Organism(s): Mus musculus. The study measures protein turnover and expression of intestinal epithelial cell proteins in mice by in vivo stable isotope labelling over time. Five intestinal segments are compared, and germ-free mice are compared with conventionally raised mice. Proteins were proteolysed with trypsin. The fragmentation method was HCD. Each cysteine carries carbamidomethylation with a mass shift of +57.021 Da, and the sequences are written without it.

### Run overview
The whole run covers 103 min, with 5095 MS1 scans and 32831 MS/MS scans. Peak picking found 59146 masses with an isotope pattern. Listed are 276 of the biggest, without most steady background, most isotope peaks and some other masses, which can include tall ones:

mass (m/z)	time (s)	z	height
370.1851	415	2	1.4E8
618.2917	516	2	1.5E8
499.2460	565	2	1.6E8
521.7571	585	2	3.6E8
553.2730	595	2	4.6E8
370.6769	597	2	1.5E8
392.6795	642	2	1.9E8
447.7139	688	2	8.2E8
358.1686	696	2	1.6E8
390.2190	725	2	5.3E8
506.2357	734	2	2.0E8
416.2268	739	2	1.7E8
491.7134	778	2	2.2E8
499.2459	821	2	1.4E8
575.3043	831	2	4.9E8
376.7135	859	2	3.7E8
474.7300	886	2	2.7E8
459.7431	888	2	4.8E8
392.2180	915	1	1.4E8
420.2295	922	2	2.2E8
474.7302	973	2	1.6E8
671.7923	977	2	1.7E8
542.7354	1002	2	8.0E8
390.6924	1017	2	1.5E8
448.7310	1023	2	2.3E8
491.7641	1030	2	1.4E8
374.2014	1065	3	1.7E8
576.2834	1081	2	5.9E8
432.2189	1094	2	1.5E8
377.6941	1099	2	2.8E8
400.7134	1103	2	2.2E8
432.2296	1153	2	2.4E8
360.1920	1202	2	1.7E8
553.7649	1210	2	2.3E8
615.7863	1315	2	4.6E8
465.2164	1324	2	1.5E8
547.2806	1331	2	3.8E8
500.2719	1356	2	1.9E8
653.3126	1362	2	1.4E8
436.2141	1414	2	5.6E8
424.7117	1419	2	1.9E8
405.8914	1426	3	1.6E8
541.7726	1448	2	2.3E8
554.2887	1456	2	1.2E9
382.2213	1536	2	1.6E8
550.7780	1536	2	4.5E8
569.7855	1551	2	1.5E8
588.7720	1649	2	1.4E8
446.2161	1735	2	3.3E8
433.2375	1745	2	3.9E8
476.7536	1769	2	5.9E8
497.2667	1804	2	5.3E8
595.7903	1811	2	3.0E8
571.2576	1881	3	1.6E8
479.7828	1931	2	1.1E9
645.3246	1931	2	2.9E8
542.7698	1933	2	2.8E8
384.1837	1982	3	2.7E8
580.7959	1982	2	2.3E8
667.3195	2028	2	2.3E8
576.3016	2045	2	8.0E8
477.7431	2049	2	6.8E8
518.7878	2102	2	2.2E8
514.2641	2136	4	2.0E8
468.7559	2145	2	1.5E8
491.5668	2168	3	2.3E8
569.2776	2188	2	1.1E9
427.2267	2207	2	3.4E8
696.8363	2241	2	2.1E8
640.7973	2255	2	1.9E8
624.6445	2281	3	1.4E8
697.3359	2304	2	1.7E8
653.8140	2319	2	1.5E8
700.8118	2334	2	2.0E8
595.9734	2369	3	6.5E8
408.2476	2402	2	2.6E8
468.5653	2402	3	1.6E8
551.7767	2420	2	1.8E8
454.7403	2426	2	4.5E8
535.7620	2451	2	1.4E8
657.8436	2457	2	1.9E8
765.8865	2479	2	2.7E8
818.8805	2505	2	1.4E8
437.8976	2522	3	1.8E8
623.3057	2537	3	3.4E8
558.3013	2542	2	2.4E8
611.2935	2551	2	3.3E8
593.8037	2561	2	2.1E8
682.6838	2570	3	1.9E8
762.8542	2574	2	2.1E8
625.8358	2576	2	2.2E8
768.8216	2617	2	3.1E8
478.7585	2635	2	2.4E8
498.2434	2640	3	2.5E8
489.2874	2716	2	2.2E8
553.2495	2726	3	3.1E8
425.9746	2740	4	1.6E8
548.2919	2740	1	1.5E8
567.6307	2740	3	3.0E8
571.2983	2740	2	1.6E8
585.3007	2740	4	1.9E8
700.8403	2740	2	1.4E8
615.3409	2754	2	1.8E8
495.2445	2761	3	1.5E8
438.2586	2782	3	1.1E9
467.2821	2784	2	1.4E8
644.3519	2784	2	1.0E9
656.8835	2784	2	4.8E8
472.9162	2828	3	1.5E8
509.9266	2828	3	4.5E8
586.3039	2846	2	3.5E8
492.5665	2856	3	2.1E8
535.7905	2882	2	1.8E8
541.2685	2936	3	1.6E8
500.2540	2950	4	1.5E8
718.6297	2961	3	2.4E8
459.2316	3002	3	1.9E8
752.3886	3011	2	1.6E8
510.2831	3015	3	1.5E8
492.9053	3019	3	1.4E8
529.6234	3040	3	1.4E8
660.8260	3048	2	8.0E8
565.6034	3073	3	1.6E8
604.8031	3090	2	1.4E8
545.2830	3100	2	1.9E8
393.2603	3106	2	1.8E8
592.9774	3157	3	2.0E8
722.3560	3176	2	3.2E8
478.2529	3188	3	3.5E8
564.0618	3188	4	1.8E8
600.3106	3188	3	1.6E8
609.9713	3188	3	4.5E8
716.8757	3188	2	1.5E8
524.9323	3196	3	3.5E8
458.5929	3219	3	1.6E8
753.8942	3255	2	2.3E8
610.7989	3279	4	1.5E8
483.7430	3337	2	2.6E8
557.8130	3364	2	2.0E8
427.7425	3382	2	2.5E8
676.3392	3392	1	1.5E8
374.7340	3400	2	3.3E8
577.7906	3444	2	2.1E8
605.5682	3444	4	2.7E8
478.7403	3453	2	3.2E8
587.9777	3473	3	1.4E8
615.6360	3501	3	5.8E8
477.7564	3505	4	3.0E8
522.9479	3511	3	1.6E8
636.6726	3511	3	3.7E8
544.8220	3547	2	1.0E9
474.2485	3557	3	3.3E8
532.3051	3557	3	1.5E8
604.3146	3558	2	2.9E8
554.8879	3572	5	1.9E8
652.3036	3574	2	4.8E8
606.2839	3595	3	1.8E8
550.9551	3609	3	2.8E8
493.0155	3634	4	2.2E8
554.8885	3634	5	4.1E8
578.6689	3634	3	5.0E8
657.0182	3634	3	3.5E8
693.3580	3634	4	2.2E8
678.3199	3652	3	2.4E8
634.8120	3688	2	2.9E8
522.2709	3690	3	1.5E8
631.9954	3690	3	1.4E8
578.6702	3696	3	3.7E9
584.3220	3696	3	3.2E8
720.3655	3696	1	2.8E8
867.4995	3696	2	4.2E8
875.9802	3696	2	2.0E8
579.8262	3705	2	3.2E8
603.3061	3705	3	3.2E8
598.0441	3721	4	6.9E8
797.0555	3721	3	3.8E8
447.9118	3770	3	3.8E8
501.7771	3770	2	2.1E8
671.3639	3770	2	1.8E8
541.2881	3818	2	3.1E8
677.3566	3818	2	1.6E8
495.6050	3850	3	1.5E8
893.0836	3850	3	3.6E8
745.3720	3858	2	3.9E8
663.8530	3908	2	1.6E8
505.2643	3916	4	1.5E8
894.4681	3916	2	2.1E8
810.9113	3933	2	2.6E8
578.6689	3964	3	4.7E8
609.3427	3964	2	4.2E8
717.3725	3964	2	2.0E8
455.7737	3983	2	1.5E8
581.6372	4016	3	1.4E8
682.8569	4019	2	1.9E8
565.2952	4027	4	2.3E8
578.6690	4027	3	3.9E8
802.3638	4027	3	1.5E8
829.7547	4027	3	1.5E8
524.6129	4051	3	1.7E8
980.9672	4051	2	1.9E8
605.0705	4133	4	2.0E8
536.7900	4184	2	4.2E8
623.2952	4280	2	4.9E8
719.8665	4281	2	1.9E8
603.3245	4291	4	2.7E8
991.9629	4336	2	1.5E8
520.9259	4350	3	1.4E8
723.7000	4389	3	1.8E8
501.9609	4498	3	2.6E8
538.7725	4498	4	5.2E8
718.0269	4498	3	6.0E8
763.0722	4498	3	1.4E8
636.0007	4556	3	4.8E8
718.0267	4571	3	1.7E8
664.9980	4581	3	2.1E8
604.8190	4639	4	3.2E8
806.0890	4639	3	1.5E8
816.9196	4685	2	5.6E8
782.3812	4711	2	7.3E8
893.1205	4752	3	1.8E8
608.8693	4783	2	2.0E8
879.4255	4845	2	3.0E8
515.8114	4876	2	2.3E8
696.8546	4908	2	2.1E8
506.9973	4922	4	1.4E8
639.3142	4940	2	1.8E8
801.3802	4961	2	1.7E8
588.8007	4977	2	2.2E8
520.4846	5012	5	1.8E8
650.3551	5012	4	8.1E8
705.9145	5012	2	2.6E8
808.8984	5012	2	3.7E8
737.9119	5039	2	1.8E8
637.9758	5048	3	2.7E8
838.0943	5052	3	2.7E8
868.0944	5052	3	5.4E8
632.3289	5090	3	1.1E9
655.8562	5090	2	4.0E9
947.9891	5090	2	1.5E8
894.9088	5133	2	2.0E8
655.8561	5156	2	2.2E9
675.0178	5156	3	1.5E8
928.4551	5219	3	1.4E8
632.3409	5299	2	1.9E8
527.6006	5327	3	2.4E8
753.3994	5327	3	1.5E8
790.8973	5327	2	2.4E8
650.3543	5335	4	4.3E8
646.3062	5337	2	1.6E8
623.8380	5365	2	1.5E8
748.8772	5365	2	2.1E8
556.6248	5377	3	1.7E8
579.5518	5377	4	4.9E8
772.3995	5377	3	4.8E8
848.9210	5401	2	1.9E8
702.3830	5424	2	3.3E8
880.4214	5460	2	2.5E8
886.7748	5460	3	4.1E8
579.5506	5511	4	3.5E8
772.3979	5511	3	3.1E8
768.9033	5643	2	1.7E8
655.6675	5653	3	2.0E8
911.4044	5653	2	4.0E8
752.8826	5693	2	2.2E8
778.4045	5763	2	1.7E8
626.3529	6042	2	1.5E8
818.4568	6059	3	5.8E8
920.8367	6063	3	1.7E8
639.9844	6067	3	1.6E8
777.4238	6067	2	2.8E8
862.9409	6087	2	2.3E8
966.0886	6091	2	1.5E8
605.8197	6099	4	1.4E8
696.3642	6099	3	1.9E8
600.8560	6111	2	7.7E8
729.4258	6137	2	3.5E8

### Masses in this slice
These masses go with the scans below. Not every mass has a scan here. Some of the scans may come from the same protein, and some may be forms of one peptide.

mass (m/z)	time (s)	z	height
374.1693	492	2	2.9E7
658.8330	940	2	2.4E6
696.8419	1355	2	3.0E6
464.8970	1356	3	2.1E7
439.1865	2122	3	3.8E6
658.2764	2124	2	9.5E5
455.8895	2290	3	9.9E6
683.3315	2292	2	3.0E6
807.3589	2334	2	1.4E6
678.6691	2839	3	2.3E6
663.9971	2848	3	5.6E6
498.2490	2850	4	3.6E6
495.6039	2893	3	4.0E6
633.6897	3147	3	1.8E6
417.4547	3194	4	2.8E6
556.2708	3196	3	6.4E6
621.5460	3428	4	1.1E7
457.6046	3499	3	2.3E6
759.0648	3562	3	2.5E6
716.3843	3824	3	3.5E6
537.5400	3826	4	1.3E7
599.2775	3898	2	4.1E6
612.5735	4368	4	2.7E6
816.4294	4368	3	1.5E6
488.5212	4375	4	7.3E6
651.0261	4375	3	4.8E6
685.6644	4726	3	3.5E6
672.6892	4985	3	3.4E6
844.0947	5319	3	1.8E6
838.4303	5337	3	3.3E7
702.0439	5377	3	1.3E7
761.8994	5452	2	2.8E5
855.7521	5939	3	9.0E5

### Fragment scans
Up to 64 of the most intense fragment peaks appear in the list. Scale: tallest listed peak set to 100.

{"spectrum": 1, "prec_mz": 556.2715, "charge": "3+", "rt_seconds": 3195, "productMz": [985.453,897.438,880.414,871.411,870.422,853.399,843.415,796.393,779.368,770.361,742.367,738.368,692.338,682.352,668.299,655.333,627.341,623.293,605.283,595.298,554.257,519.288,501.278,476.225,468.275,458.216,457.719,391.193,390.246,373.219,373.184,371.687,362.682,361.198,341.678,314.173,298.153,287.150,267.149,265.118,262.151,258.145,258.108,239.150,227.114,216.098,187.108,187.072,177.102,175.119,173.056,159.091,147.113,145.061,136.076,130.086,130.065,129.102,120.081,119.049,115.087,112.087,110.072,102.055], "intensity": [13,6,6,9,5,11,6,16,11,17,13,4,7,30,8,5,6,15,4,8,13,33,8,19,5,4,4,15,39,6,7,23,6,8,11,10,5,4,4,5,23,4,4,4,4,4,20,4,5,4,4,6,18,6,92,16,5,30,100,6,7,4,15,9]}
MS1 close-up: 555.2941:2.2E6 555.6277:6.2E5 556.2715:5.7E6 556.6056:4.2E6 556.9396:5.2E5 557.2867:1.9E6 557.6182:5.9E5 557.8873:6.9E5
Match: DGFRFFTNYESRK (confident)
Peak labels:
120.081,immonium F
136.076,immonium Y
390.246,y3
519.288,y4
682.352,y5
129.102,y1-H2O
476.225,b4
147.113,y1
770.361,b6
796.393,y6
130.086,y1-NH3
623.293,b5
742.367,a6
985.453,b8
779.368,y6-NH3
341.678,y5++
853.399,b7-H2O
871.411,b7
102.055,immonium E
595.298,a5
501.278,y4-H2O
361.198,internal GFR
373.184,internal ESR
373.219,y3-NH3
145.061,a2
880.414,y7-NH3
897.438,y7
843.415,a7
112.087,immonium R-NH3
216.098,internal TN
458.216,b4-H2O
173.056,b2
605.283,b5-H2O

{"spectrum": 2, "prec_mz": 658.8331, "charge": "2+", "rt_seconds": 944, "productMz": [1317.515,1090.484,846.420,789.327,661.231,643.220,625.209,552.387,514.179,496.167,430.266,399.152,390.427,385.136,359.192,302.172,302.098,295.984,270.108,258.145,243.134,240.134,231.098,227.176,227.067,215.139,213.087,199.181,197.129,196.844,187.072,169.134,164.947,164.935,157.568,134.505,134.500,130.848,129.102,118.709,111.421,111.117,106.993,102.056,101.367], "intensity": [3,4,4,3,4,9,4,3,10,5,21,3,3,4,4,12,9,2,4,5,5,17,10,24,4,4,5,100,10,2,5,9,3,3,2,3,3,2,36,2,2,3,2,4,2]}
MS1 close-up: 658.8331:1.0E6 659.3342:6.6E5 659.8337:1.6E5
Match: unassigned

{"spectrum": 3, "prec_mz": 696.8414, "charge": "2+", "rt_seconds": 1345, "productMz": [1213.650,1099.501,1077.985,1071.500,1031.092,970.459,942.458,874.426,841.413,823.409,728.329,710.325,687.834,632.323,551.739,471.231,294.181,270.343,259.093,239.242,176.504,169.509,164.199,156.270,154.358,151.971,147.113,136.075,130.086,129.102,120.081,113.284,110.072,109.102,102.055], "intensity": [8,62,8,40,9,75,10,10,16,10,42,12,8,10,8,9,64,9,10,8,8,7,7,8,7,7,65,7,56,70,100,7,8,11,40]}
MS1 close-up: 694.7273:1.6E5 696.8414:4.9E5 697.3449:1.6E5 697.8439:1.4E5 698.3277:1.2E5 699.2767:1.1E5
Match: EGQRQELEEFK (confident)
Peak labels:
120.081,immonium F
970.459,b8
129.102,y1-H2O
147.113,y1
294.181,y2
1099.501,b9
130.086,y1-NH3
728.329,b6
1071.500,a9
102.055,a1
841.413,b7
710.325,b6-H2O
823.409,b7-H2O
942.458,a8
632.323,y10++
259.093,internal EE
471.231,b4
687.834,parent-H2O++

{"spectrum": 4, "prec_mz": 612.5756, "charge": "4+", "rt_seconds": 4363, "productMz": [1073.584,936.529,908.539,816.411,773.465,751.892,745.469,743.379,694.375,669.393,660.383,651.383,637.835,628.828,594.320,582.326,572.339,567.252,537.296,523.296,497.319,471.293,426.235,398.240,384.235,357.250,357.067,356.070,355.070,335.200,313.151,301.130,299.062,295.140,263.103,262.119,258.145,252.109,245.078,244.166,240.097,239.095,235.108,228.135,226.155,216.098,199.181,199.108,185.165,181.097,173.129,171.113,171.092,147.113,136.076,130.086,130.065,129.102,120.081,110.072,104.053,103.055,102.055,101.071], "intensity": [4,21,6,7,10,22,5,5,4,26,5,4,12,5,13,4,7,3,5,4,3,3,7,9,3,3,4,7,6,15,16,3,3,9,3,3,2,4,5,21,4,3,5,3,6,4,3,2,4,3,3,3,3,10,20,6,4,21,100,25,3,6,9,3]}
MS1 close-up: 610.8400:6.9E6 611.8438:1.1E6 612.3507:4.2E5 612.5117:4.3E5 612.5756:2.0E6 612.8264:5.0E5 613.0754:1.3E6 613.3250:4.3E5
Match: VQRIYLYHNSLDEFPTNLPK (confident)
Peak labels:
120.081,immonium F
669.393,y6
110.072,immonium H
751.892,b12++
244.166,y2
129.102,y1-H2O
936.529,b7
136.076,immonium Y
313.151,internal PTN
335.200,y6++
594.320,b9++
637.835,b10++
147.113,y1
773.465,b6
102.055,immonium E
295.140,internal PTN-H2O
426.235,internal PTNL
572.339,y5
816.411,b13++
226.155,y2-H2O
908.539,a7
130.086,y1-NH3
628.828,b10-H2O++
660.383,b5
743.379,b12-NH3++
745.469,a6
537.296,b8++
245.078,internal DE
651.383,y6-H2O
1073.584,b8
694.375,b11++
252.109,internal HN
216.098,internal TN
384.235,b3
101.071,immonium Q
171.113,internal PT-CO
357.250,y3
181.097,internal PT-H2O
228.135,b2
471.293,y4
497.319,b4
301.130,internal YH
199.108,internal PT

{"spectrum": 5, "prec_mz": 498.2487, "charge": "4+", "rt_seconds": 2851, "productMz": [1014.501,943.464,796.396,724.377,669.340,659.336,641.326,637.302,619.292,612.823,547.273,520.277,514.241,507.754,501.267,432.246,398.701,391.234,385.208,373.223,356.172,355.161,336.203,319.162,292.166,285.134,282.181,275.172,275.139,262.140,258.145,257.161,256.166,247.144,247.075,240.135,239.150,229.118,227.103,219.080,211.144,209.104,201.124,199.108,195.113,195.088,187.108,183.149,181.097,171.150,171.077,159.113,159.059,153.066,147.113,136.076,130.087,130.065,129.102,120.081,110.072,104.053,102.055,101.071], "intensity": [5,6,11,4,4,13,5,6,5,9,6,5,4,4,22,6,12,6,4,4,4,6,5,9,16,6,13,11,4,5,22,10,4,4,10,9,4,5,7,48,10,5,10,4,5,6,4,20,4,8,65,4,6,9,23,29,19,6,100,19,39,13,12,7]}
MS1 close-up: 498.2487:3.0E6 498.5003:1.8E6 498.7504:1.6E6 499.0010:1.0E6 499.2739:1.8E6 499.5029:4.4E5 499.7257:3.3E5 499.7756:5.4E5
Match: DMYKVEPLAFHGTPEQK (confident)
Peak labels:
129.102,y1-H2O
219.080,a2
110.072,immonium H
136.076,immonium Y
147.113,y1
501.267,y4
258.145,y2-NH3
183.149,internal PL-CO
120.081,immonium F
130.087,y1-NH3
292.166,internal YK
659.336,y6
104.053,immonium M
282.181,internal PLA
102.055,immonium E
398.701,y7++
275.172,y2
796.396,y7
257.161,y2-H2O
247.075,b2
211.144,internal PL
201.124,internal VE-CO
612.823,y11++
227.103,internal EP
101.071,immonium Q
355.161,internal PEQ
637.302,b5
195.088,internal HG
943.464,y8
285.134,internal FH
391.234,internal YKV
1014.501,y9
229.118,internal VE
619.292,b5-H2O
641.326,y6-H2O
520.277,internal YKVE
356.172,internal AFH
199.108,internal TP
507.754,y9++
181.097,internal TP-H2O

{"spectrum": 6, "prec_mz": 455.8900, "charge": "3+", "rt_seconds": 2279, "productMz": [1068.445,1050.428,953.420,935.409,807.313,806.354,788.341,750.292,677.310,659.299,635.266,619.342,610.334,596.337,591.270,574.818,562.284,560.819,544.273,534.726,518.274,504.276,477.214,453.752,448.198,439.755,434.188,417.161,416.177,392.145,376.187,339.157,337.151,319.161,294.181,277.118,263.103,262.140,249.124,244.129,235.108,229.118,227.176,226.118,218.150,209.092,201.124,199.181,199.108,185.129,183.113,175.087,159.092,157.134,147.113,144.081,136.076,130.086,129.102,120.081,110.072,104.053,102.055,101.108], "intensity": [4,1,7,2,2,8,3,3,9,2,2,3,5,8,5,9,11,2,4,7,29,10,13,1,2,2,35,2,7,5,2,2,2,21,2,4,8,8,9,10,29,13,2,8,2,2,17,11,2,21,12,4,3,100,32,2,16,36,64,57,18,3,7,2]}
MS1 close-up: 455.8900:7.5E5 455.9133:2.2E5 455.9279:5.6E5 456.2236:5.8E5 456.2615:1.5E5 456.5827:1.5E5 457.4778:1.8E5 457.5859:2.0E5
Match: ALLDFEDKN(+0.98)GDK (confident)
Peak labels:
157.134,a2
129.102,y1-H2O
120.081,immonium F
130.086,y1-NH3
434.188,y4
147.113,y1
235.108,internal DF-CO
319.161,y3
185.129,b2
201.124,internal LD-CO
229.118,internal LD
477.214,y8++
199.181,internal LL-CO
562.284,y5
244.129,y2-H2O
249.124,internal FE-CO
677.310,y6
806.354,y7
263.103,internal DF
262.140,y2
953.420,y8
102.055,immonium E
416.177,y4-H2O
534.726,y9++
591.270,y10++
392.145,internal DFE
544.273,y5-H2O
277.118,internal FE
1068.445,y9
788.341,y7-H2O
101.108,immonium K
659.299,y6-H2O
417.161,y4-NH3
376.187,internal LDF
935.409,y8-H2O
227.176,internal LL
339.157,y6++
1050.428,y9-H2O

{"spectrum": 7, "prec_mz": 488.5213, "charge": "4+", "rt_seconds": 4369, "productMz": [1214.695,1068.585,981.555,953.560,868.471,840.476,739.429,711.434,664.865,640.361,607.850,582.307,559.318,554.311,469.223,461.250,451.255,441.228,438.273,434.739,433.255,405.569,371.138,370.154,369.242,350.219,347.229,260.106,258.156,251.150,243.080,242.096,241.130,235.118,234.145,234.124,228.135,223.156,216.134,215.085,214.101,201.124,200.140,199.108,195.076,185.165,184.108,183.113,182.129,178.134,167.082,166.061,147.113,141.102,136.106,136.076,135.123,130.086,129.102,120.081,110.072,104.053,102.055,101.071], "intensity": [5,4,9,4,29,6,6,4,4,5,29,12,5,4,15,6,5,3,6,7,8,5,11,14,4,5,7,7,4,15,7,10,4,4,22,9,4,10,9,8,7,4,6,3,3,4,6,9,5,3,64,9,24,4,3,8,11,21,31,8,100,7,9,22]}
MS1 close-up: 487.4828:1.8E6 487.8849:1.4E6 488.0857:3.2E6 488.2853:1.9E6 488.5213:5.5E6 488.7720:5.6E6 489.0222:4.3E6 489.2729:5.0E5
Match: QMQVLHPAARMLVELSK (fairly confident)
Peak labels:
110.072,immonium H
129.102,y1-H2O
607.850,y11++
147.113,y1
234.145,y2
101.071,a1
130.086,y1-NH3
251.150,internal LH
469.223,b4-H2O
370.154,b3-H2O
582.307,b5-H2O
371.138,b3-NH3
223.156,internal LH-CO
242.096,b2-H2O
183.113,internal LS-H2O
216.134,y2-H2O
102.055,immonium E
104.053,immonium M
347.229,y3
260.106,b2
243.080,b2-NH3
200.140,internal QV-CO
405.569,y11+++
1214.695,y11
350.219,internal VLH
559.318,y10++
640.361,internal PAARML
451.255,y12+++
228.135,internal QV
201.124,internal LS
235.118,internal HP

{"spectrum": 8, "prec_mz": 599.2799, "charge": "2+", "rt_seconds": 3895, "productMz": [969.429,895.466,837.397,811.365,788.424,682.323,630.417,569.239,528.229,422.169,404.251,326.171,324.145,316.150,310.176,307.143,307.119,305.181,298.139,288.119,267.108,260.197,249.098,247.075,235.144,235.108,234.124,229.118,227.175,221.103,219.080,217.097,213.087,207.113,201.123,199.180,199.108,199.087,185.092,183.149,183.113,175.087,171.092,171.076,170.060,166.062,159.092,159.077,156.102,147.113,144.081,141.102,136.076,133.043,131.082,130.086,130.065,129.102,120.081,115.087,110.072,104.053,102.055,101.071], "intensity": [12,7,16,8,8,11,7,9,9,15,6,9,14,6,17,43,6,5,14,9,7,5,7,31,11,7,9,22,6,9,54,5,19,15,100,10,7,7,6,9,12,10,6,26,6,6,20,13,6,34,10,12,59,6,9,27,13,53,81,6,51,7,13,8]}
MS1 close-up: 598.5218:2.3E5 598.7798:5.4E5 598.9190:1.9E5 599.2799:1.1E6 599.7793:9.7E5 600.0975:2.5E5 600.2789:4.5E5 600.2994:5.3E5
Match: DLSAELFDCK (fairly confident)
Peak labels:
201.123,a2
120.081,immonium F
129.102,y1-H2O
307.143,y2
147.113,y1
130.086,y1-NH3
229.118,b2
422.169,y3
298.139,b3-H2O
102.055,immonium E
969.429,y8
682.323,y5
569.239,y4
288.119,internal SAE
811.365,y6
316.150,b3
133.043,immonium C(cam)

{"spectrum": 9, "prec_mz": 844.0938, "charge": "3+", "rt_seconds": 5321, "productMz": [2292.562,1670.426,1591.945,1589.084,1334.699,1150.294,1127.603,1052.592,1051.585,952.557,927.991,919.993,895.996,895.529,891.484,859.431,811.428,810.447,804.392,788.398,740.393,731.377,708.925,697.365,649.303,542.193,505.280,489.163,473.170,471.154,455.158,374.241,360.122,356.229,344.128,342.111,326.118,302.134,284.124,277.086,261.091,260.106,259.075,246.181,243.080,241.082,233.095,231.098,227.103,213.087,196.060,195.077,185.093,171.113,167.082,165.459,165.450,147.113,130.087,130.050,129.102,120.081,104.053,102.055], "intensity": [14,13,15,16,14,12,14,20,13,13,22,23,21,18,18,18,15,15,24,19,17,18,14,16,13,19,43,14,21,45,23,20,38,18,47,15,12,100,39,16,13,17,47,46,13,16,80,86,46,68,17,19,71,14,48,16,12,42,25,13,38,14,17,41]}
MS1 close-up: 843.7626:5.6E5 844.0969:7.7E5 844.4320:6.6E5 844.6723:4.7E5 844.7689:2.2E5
Match: EM(+15.99)TEALGPGTIRDLAVAGPEMQVK as its M+1 isotope (fairly confident)
Peak labels:
302.134,internal TEA
213.087,b2-CH4SO
259.075,b2-H2O
246.181,y2
505.280,y4
147.113,y1
102.055,a1
284.124,internal GPE
129.102,y1-H2O
360.122,b3-H2O
130.087,y1-NH3
919.993,y18++
374.241,y3
788.398,y7
859.431,y8
891.484,y17++
731.377,y6
356.229,y3-H2O
104.053,immonium M
277.086,b2
489.163,b4-H2O

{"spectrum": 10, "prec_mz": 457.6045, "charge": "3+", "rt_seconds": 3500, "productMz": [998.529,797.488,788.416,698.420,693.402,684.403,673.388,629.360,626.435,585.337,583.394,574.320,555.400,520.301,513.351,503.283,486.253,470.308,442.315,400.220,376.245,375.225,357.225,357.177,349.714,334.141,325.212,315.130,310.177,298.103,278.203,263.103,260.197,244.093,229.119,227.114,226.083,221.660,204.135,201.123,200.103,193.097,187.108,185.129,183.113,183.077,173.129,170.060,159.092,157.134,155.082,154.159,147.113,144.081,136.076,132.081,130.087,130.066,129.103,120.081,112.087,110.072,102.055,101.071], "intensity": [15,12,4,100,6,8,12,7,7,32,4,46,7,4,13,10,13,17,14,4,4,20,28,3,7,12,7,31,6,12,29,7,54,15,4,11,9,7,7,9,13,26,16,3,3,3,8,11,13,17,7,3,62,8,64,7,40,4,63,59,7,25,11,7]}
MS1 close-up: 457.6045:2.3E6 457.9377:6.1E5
Match: LSRILDVAQDLK (confident)
Peak labels:
698.420,b6
129.103,y1-H2O
147.113,y1
260.197,y2
574.320,y5
130.087,y1-NH3
315.130,internal AQD
357.225,b3
375.225,y3
470.308,b4
244.093,internal QD
442.315,a4
200.103,internal AQ
486.253,y4-NH3
797.488,b7
673.388,y6
503.283,y4
201.123,b2
173.129,a2
555.400,a5
101.071,immonium Q
629.360,y11++
349.714,b6++
112.087,immonium R-NH3
229.119,internal LD
583.394,b5
788.416,y7
183.113,b2-H2O
357.177,internal QDL

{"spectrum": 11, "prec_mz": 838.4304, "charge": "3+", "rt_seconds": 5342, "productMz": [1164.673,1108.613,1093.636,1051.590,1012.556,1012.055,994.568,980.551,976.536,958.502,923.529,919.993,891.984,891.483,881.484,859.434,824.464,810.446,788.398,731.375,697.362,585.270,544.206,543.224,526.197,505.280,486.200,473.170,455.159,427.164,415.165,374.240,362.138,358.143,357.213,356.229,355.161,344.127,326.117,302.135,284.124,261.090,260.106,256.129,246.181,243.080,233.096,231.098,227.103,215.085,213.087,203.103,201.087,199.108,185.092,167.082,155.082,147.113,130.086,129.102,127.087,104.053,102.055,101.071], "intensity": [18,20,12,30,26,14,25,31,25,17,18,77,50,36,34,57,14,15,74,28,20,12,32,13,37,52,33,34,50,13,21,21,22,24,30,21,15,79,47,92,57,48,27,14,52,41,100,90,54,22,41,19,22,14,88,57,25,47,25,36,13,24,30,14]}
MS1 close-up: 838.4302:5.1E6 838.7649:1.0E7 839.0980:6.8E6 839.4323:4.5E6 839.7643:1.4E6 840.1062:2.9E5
Match: EMTEALGPGTIRDLAVAGPEMQVK (confident)
Peak labels:
233.096,a2
302.135,internal TEA
231.098,internal TE
344.127,b3-H2O
919.993,y18++
788.398,y7
284.124,internal GPE
859.434,y8
227.103,internal PE
246.181,y2
505.280,y4
891.984,y17++ iso1
261.090,b2
147.113,y1
243.080,b2-H2O
213.087,internal TE-H2O
129.102,y1-H2O
891.483,y17++
473.170,b4-H2O
486.200,internal PEMQ
544.206,b5-H2O
102.055,a1
357.213,y3-NH3
731.375,y6
260.106,internal MQ
1012.556,y20++ iso1
130.086,y1-NH3
155.082,internal GP
976.536,y19++
358.143,internal PEM
104.053,immonium M
362.138,b3
201.087,internal EA
356.229,y3-H2O
415.165,internal GPEM
374.240,y3
203.103,internal TE-CO
958.502,y9
355.161,internal AGPE
199.108,internal PE-CO
256.129,internal PGT
1012.055,y20++
101.071,immonium Q
127.087,internal GP-CO
585.270,internal PEMQV

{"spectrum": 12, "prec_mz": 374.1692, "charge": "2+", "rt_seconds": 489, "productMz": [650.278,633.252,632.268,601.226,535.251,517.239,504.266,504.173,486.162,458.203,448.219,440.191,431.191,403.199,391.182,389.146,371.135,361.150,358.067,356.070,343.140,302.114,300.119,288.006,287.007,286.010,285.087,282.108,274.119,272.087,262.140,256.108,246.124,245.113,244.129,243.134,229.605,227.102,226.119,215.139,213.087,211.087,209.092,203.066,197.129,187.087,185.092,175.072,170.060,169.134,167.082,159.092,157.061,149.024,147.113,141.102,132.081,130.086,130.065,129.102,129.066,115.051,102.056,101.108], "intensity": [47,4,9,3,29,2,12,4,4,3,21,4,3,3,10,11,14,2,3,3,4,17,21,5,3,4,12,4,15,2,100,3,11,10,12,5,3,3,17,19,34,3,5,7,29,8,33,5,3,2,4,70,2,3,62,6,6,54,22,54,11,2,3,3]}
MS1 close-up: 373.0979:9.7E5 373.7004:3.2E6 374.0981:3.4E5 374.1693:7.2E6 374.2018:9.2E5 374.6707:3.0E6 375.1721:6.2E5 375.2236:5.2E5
Match: AGPEMDK (leaning)
Peak labels:
262.140,y2
147.113,y1
129.102,y1-H2O
130.086,y1-NH3
226.119,b3
244.129,y2-H2O
129.066,b2
245.113,y2-NH3
102.056,immonium E
101.108,immonium K
601.226,b6

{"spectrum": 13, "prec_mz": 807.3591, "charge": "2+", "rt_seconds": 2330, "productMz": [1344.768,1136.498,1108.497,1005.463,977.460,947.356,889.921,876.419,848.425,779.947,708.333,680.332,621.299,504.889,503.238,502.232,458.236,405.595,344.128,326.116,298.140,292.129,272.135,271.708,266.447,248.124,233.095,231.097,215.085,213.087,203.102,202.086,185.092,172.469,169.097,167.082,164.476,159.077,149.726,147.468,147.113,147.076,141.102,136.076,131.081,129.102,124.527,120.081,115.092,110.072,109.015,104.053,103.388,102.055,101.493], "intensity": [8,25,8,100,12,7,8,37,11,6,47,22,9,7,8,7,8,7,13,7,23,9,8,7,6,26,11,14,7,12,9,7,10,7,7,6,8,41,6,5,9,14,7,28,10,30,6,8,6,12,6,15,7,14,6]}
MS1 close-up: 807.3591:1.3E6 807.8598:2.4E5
Match: DRVSYSPAEMTETGA (confident)
Peak labels:
1005.463,b9
708.333,b6
159.077,internal TG
876.419,b8
136.076,immonium Y
248.124,y3
1136.498,b10
298.140,internal PAE
680.332,a6
104.053,immonium M
231.097,internal TE
147.076,y2
102.055,immonium E
213.087,internal TE-H2O
233.095,internal MT
848.425,a8
131.081,internal TG-CO
185.092,internal SP
203.102,internal TE-CO
621.299,b5
272.135,b2
458.236,b4
503.238,b9++
215.085,internal MT-H2O
141.102,internal PA-CO
169.097,internal PA
167.082,internal SP-H2O

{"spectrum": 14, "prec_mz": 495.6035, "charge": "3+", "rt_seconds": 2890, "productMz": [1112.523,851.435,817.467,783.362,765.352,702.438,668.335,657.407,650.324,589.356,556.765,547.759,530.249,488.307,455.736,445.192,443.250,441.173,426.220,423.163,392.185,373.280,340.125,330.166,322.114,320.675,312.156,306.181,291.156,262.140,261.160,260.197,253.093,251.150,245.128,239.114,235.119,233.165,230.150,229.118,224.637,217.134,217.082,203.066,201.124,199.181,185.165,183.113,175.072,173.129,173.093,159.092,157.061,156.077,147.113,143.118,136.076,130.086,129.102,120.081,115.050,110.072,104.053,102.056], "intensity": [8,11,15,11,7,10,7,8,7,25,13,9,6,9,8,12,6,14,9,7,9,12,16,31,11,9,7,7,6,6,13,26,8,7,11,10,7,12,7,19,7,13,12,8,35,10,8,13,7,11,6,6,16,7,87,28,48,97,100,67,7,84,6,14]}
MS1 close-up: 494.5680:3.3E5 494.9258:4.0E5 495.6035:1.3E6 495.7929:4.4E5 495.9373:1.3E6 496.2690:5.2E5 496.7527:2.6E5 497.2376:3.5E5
Match: SDHTKVDITDLIK (confident)
Peak labels:
129.102,y1-H2O
130.086,y1-NH3
147.113,y1
110.072,immonium H
201.124,internal DI-CO
330.166,internal DIT
260.197,y2
589.356,y5
229.118,internal DI
340.125,b3
817.467,y7
441.173,b4
556.765,b10++
373.280,y3
217.082,internal TD
445.192,internal DITD
783.362,b7
322.114,b3-H2O
702.438,y6
239.114,internal HT
488.307,y4
392.185,b7++
547.759,b10-H2O++
1112.523,b10
253.093,internal DH
203.066,b2
175.072,a2
230.150,internal TK
423.163,b4-H2O
765.352,b7-H2O
650.324,b6-H2O
312.156,internal DIT-H2O
668.335,b6
443.250,internal ITDL

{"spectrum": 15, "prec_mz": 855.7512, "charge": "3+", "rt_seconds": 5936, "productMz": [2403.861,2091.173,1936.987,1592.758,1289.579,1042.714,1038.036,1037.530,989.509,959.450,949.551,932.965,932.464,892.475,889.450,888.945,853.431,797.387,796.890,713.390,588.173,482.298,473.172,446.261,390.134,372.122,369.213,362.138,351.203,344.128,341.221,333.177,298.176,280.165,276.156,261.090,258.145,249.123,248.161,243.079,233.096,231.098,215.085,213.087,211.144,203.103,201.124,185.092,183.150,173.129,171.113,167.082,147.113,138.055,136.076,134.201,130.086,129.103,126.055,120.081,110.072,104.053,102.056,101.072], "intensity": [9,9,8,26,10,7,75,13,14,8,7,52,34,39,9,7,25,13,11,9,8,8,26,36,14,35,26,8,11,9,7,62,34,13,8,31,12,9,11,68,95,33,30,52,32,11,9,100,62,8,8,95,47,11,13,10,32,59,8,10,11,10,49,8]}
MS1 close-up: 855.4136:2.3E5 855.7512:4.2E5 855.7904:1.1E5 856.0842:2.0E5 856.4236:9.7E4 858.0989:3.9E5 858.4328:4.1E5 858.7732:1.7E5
Match: EMETPLSALGMQNGCRVMLIGEK as its M+1 isotope (confident)
Peak labels:
233.096,a2
1038.036,y19++ iso1
243.079,b2-H2O
183.150,internal PL-CO
333.177,y3
129.103,y1-H2O
213.087,internal ET-H2O
932.965,y17++ iso1
102.056,a1
147.113,y1
446.261,y4
372.122,b3-H2O
298.176,internal PLS
932.464,y17++
231.098,internal ET
130.086,y1-NH3
211.144,internal PL
261.090,b2
1592.758,y14
473.172,b4-H2O
369.213,internal PLSA
853.431,y15++
390.134,b3
1037.530,y19++
797.387,y14++ iso1
280.165,internal PLS-H2O
258.145,y2-H2O
796.890,y14++
203.103,internal ET-CO
104.053,immonium M
201.124,internal LS
889.450,y16++ iso1
276.156,y2
171.113,internal LG
173.129,internal LS-CO
482.298,internal PLSAL
101.072,immonium Q
362.138,a3
888.945,y16++

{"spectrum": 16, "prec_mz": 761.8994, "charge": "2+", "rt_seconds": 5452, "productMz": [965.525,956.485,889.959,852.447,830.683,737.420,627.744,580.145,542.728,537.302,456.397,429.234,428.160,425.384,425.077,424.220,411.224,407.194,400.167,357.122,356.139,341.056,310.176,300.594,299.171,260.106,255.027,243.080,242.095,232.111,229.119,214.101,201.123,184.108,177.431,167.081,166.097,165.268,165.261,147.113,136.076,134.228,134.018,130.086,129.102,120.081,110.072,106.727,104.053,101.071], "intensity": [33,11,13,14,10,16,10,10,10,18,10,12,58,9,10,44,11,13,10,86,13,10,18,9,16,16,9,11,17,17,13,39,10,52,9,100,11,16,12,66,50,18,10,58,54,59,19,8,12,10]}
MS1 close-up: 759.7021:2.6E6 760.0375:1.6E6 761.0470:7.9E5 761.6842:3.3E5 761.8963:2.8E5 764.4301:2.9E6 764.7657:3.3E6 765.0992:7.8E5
Match: QMNAIIDTVINYK (confident)
Peak labels:
357.122,b3-NH3
147.113,y1
130.086,y1-NH3
428.160,b4-NH3
129.102,y1-H2O
136.076,immonium Y
424.220,y3
965.525,y8
537.302,y4
310.176,y2
242.095,b2-H2O
232.111,a2
737.420,y6
299.171,internal NAI
260.106,b2
852.447,y7
407.194,y3-NH3
229.119,internal ID
356.139,b3-H2O
429.234,internal IDTV
104.053,immonium M
243.080,b2-NH3
101.071,a1
201.123,internal TV

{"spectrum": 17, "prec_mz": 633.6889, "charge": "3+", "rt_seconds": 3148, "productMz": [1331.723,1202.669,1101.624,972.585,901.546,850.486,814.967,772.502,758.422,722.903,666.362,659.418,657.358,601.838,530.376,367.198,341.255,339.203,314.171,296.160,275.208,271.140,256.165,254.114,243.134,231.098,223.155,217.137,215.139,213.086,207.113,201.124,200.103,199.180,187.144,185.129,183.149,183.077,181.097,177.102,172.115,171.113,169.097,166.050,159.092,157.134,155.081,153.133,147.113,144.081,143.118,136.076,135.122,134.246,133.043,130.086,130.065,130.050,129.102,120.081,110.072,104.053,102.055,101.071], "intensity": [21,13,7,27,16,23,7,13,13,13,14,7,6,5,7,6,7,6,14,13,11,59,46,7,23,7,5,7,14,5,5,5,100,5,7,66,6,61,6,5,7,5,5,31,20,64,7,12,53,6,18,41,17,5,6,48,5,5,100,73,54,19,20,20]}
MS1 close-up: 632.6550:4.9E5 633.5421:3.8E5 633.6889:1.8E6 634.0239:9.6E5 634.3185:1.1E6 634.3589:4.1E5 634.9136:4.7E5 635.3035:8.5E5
Match: AQALAIETEAELERVKK (confident)
Peak labels:
200.103,b2
129.102,y1-H2O
185.129,internal AL
157.134,internal AL-CO
183.077,b2-NH3
271.140,b3
147.113,y1
130.086,y1-NH3
256.165,internal ALA
972.585,y8
243.134,internal IE
850.486,y15++
1331.723,y11
102.055,immonium E
101.071,immonium Q
901.546,y7
666.362,y11++
314.171,internal AIE
215.139,internal IE-CO
296.160,internal AIE-H2O
772.502,y6
1202.669,y10
758.422,y13++
722.903,y12++
275.208,y2
659.418,y5
1101.624,y9
814.967,y14++
530.376,y4
254.114,b3-NH3
231.098,internal ET
657.358,y11-H2O++
367.198,b4-NH3
213.086,internal ET-H2O
601.838,y10++

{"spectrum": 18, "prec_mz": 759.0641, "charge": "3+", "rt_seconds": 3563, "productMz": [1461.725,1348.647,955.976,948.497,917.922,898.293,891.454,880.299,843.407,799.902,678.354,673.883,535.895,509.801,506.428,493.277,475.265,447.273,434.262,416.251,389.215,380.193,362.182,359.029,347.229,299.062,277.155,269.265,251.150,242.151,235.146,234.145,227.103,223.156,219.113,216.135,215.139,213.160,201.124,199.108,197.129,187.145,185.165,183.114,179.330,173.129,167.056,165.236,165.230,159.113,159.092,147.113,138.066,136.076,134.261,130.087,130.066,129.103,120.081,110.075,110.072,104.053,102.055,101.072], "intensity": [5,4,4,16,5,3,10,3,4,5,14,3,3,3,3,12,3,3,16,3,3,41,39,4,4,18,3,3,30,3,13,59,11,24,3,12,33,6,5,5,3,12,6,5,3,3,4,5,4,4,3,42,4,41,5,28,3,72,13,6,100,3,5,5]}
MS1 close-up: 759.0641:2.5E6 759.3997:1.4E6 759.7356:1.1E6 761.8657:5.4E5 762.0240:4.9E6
Match: ELHLQENNIRTITYDSLSK as its M+1 isotope (fairly confident)
Peak labels:
110.072,immonium H
129.103,y1-H2O
234.145,y2
147.113,y1
136.076,immonium Y
380.193,b3
362.182,b3-H2O
215.139,a2
251.150,internal LH
130.087,y1-NH3
223.156,internal LH-CO
434.262,y4
493.277,b4
216.135,y2-H2O
891.454,y15++
102.055,a1
183.114,internal SL-H2O
101.072,immonium Q
201.124,internal SL
347.229,y3
416.251,y4-H2O
173.129,internal SL-CO
242.151,internal LQ
475.265,b4-H2O

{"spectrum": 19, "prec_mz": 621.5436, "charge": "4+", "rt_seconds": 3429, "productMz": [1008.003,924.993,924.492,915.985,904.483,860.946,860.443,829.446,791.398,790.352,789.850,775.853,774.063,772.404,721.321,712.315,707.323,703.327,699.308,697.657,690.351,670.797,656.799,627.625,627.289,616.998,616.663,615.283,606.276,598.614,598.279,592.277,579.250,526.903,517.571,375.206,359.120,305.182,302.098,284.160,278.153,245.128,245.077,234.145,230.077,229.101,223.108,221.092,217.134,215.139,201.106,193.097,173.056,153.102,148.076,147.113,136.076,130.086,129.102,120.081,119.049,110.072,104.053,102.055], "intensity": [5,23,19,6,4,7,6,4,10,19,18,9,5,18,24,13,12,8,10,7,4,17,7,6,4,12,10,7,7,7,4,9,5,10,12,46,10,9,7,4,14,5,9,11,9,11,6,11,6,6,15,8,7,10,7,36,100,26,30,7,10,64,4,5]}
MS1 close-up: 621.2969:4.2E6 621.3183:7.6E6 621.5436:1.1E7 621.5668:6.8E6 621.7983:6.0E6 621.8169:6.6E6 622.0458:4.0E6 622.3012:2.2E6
Match: SYRGDREAFEETHLTSLDPMK as its M+1 isotope (doubtful)
Peak labels:
136.076,immonium Y
110.072,immonium H
375.206,y3
147.113,y1
129.102,y1-H2O
130.086,y1-NH3
721.321,b12++
790.352,b13++ iso1
789.850,b13++
670.797,b11++
201.106,internal PM-CO
278.153,y2
712.315,b12-H2O++
229.101,internal PM
526.903,b13+++
791.398,y7
703.327,b18+++
606.276,b10++
120.081,immonium F
173.056,internal GD
598.614,b15+++ iso1
223.108,a2
215.139,internal LT
627.625,b16+++ iso1
102.055,immonium E
579.250,b5
904.483,y8
690.351,y6
598.279,b15+++
627.289,b16+++
104.053,immonium M

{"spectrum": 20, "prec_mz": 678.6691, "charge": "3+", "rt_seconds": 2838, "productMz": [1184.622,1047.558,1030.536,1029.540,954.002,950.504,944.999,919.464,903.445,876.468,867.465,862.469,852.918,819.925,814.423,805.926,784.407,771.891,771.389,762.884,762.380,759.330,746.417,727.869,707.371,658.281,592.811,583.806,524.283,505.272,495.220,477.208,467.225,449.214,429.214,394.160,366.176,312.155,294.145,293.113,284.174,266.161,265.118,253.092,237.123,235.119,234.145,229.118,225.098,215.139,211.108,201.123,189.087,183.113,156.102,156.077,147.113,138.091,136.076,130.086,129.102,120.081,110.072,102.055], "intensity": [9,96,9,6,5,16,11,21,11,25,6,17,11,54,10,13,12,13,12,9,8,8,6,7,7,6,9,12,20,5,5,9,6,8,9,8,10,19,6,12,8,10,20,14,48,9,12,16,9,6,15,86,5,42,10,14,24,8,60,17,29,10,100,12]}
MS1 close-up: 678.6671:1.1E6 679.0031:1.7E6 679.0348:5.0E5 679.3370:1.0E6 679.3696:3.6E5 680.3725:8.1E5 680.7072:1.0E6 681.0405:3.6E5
Match: EVTYELDHPGFQIRDSK (confident)
Peak labels:
110.072,immonium H
1047.558,y9
201.123,a2
136.076,immonium Y
237.123,internal TY-CO
129.102,y1-H2O
147.113,y1
524.283,y9++
265.118,internal TY
312.155,b3-H2O
130.086,y1-NH3
229.118,b2
950.504,y8
211.108,b2-H2O
253.092,internal DH
771.891,y13++ iso1
293.113,internal YE
102.055,a1
771.389,y13++
234.145,y2
583.806,y10-H2O++
852.918,y14++
903.445,y15++
120.081,immonium F
366.176,internal LDH
762.884,y13-H2O++ iso1
1184.622,y10
1030.536,y9-NH3
235.119,internal HP
592.811,y10++
225.098,internal DH-CO
394.160,internal TYE
762.380,y13-H2O++
746.417,y6
1029.540,y9-H2O
505.272,y4
495.220,internal ELDH

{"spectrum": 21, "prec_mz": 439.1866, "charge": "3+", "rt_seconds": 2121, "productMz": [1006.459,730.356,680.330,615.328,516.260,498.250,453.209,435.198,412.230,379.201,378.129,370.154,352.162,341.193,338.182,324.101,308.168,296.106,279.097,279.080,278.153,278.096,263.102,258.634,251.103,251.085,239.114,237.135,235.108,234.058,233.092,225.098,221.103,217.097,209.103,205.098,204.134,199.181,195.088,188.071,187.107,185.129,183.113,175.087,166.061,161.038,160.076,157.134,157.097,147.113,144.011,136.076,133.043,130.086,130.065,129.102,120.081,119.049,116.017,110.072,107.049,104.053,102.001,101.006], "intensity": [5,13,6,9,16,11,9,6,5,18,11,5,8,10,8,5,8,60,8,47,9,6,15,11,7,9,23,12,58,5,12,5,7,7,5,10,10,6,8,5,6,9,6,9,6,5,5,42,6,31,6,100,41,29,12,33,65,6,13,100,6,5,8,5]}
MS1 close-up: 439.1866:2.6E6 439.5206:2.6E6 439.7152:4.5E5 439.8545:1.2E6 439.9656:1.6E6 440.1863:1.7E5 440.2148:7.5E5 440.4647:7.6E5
Match: CYDFDVHTMK (confident)
Peak labels:
136.076,immonium Y
110.072,immonium H
120.081,immonium F
296.106,a2
235.108,internal DF-CO
133.043,a1
129.102,y1-H2O
147.113,y1
130.086,y1-NH3
239.114,internal HT
379.201,y3
516.260,y4
263.102,internal DF
730.356,y6
237.135,internal VH
258.634,y4++
378.129,internal DFD
498.250,y4-H2O
453.209,internal DVHT
615.328,y5
278.153,y2
352.162,internal DVH
279.097,internal YD
338.182,internal VHT
308.168,y5++
221.103,internal HT-H2O
251.103,internal YD-CO
324.101,b2
104.053,immonium M
370.154,internal HTM
Probable co-eluting peptide: ALLNNSHYYHMAHGK (4+), giving b2 185.129, y2 204.134, y3 341.193, y4 412.230, y6 680.330, y8 1006.459

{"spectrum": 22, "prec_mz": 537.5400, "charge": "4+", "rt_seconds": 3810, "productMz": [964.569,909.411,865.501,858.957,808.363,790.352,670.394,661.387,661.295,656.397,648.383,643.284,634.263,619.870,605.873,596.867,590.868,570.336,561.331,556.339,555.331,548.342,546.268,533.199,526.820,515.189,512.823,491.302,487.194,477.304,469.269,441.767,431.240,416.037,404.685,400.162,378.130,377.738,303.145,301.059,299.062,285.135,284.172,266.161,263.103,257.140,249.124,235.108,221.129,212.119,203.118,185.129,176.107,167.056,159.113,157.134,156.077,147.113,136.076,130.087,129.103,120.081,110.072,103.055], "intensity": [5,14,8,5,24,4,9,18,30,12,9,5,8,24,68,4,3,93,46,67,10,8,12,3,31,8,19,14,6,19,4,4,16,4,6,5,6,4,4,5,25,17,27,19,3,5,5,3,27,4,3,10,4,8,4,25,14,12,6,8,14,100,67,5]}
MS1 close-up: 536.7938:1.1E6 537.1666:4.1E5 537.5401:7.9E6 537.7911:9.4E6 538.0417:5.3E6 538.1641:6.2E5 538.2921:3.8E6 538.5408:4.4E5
Match: AIASRVRGAVASVTFDDFHK (confident)
Peak labels:
120.081,immonium F
570.336,b12++
110.072,immonium H
561.331,b12-H2O++
526.820,b11++
661.295,y5
284.172,y2
221.129,internal TF-CO
157.134,a2
619.870,b13++
808.363,y6
266.161,y2-H2O
661.387,b14-H2O++
285.135,internal FH
431.240,y3
129.103,y1-H2O
491.302,b10++
909.411,y7
147.113,y1
546.268,y4
185.129,b2
670.394,b14++
130.087,y1-NH3
515.189,internal DDFH
865.501,b9-NH3
378.130,internal FDD
404.685,y6++
643.284,y5-H2O
257.140,internal FH-CO
400.162,internal DFH
858.957,b17++
964.569,b10-NH3
249.124,internal TF
377.738,b7++
441.767,b9++
790.352,y6-H2O
235.108,internal FD-CO
263.103,internal FD

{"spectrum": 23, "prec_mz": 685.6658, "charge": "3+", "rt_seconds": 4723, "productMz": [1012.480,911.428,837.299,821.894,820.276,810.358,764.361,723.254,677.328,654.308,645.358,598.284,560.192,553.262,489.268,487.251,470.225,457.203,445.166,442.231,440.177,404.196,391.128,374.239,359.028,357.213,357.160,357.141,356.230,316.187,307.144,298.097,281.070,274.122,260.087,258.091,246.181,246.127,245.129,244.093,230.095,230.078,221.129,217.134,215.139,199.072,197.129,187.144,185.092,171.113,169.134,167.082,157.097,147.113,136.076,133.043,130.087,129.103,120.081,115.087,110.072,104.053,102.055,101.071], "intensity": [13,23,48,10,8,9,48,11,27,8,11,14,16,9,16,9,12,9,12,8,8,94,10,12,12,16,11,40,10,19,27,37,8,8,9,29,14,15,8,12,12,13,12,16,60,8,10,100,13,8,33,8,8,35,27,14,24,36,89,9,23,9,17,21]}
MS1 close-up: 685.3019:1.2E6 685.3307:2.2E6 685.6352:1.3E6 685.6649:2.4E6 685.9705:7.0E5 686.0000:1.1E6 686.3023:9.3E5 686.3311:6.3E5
Match: ESPVCIAGWCHLAEAQVK (fairly confident)
Peak labels:
129.103,y1-H2O
147.113,y1
130.087,y1-NH3
110.072,immonium H
101.071,immonium Q
102.055,a1
357.213,y3-NH3
246.181,y2
133.043,immonium C(cam)
374.239,y3
645.358,y6
356.230,y3-H2O
821.894,y14++
199.072,b2-H2O
Probable co-eluting peptide: TLTPSGDLQETFSGMDQVK (3+), giving b2 215.139, b3 316.187, y4 489.268, y6 677.328, y7 764.361, y8 911.428, y9 1012.480

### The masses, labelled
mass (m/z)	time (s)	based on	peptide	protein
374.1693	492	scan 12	AGPEMDK (uncertain)	Cnot1, if the peptide is right
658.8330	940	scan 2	unlabelled	-
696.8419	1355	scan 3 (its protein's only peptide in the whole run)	EGQRQELEEFK	Pet100 (rests on one peptide)
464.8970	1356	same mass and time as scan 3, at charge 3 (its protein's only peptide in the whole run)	EGQRQELEEFK	Pet100 (rests on one peptide)
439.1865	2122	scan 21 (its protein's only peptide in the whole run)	CYDFDVHTMK	Cdc16 (rests on one peptide)
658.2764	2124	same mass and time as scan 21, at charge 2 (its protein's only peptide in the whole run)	CYDFDVHTMK	Cdc16 (rests on one peptide)
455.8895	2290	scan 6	ALLDFEDKN(+0.98)GDK	Mvp
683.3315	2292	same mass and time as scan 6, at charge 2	ALLDFEDKN(+0.98)GDK	Mvp
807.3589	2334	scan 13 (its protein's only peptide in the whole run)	DRVSYSPAEMTETGA	Ca9 (rests on one peptide)
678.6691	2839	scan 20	EVTYELDHPGFQIRDSK	Cnot1
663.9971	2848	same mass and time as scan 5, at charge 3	DMYKVEPLAFHGTPEQK	Hexa
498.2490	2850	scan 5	DMYKVEPLAFHGTPEQK	Hexa
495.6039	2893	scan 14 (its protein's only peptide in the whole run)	SDHTKVDITDLIK	Tbc1d8b (rests on one peptide)
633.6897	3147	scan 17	AQALAIETEAELERVKK	Mvp
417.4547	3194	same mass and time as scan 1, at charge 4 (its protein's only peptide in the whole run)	DGFRFFTNYESRK	Pnpo (rests on one peptide)
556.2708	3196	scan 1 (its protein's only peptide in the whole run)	DGFRFFTNYESRK	Pnpo (rests on one peptide)
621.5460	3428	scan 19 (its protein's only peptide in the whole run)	SYRGDREAFEETHLTSLDPMK as its M+1 isotope (only a guess)	Pnpo, if the peptide is right (rests on one peptide)
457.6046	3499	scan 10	LSRILDVAQDLK	Cnot1
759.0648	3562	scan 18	ELHLQENNIRTITYDSLSK as its M+1 isotope	Flrt3
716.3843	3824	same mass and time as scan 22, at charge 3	AIASRVRGAVASVTFDDFHK	Mvp
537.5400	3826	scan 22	AIASRVRGAVASVTFDDFHK	Mvp
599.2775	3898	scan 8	DLSAELFDCK	Flrt3
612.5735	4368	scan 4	VQRIYLYHNSLDEFPTNLPK	Flrt3
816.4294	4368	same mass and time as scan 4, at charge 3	VQRIYLYHNSLDEFPTNLPK	Flrt3
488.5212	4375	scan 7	QMQVLHPAARMLVELSK	Cct4
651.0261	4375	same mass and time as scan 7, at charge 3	QMQVLHPAARMLVELSK	Cct4
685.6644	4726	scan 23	ESPVCIAGWCHLAEAQVK	Skic3
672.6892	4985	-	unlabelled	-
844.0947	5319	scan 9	EM(+15.99)TEALGPGTIRDLAVAGPEMQVK as its M+1 isotope	Mvp
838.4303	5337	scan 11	EMTEALGPGTIRDLAVAGPEMQVK	Mvp
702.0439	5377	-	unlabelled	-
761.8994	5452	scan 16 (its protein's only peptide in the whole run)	QMNAIIDTVINYK	Smarca2 (rests on one peptide)
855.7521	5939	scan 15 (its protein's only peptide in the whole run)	EMETPLSALGMQNGCRVMLIGEK as its M+1 isotope	Bag1 (rests on one peptide)

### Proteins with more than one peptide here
- Scans 4, 8 and 18: 3 peptides of Leucine-rich repeat transmembrane protein FLRT3 (Flrt3, Q8BGT1). These scans cover residues 85-104, 108-126 and 347-356 of its 649 residues.
- Scans 6, 9, 11, 17 and 22: 4 peptides of Major vault protein (Mvp, Q9EQK5). These scans cover residues 125-136, 574-593, 748-764 and 797-820 of its 861 residues.
- Scans 10 and 20: 2 peptides of CCR4-NOT transcription complex subunit 1 (Cnot1, Q6ZQ08). These scans cover residues 356-372 and 557-568 of its 2375 residues. Scan 12 may belong here too.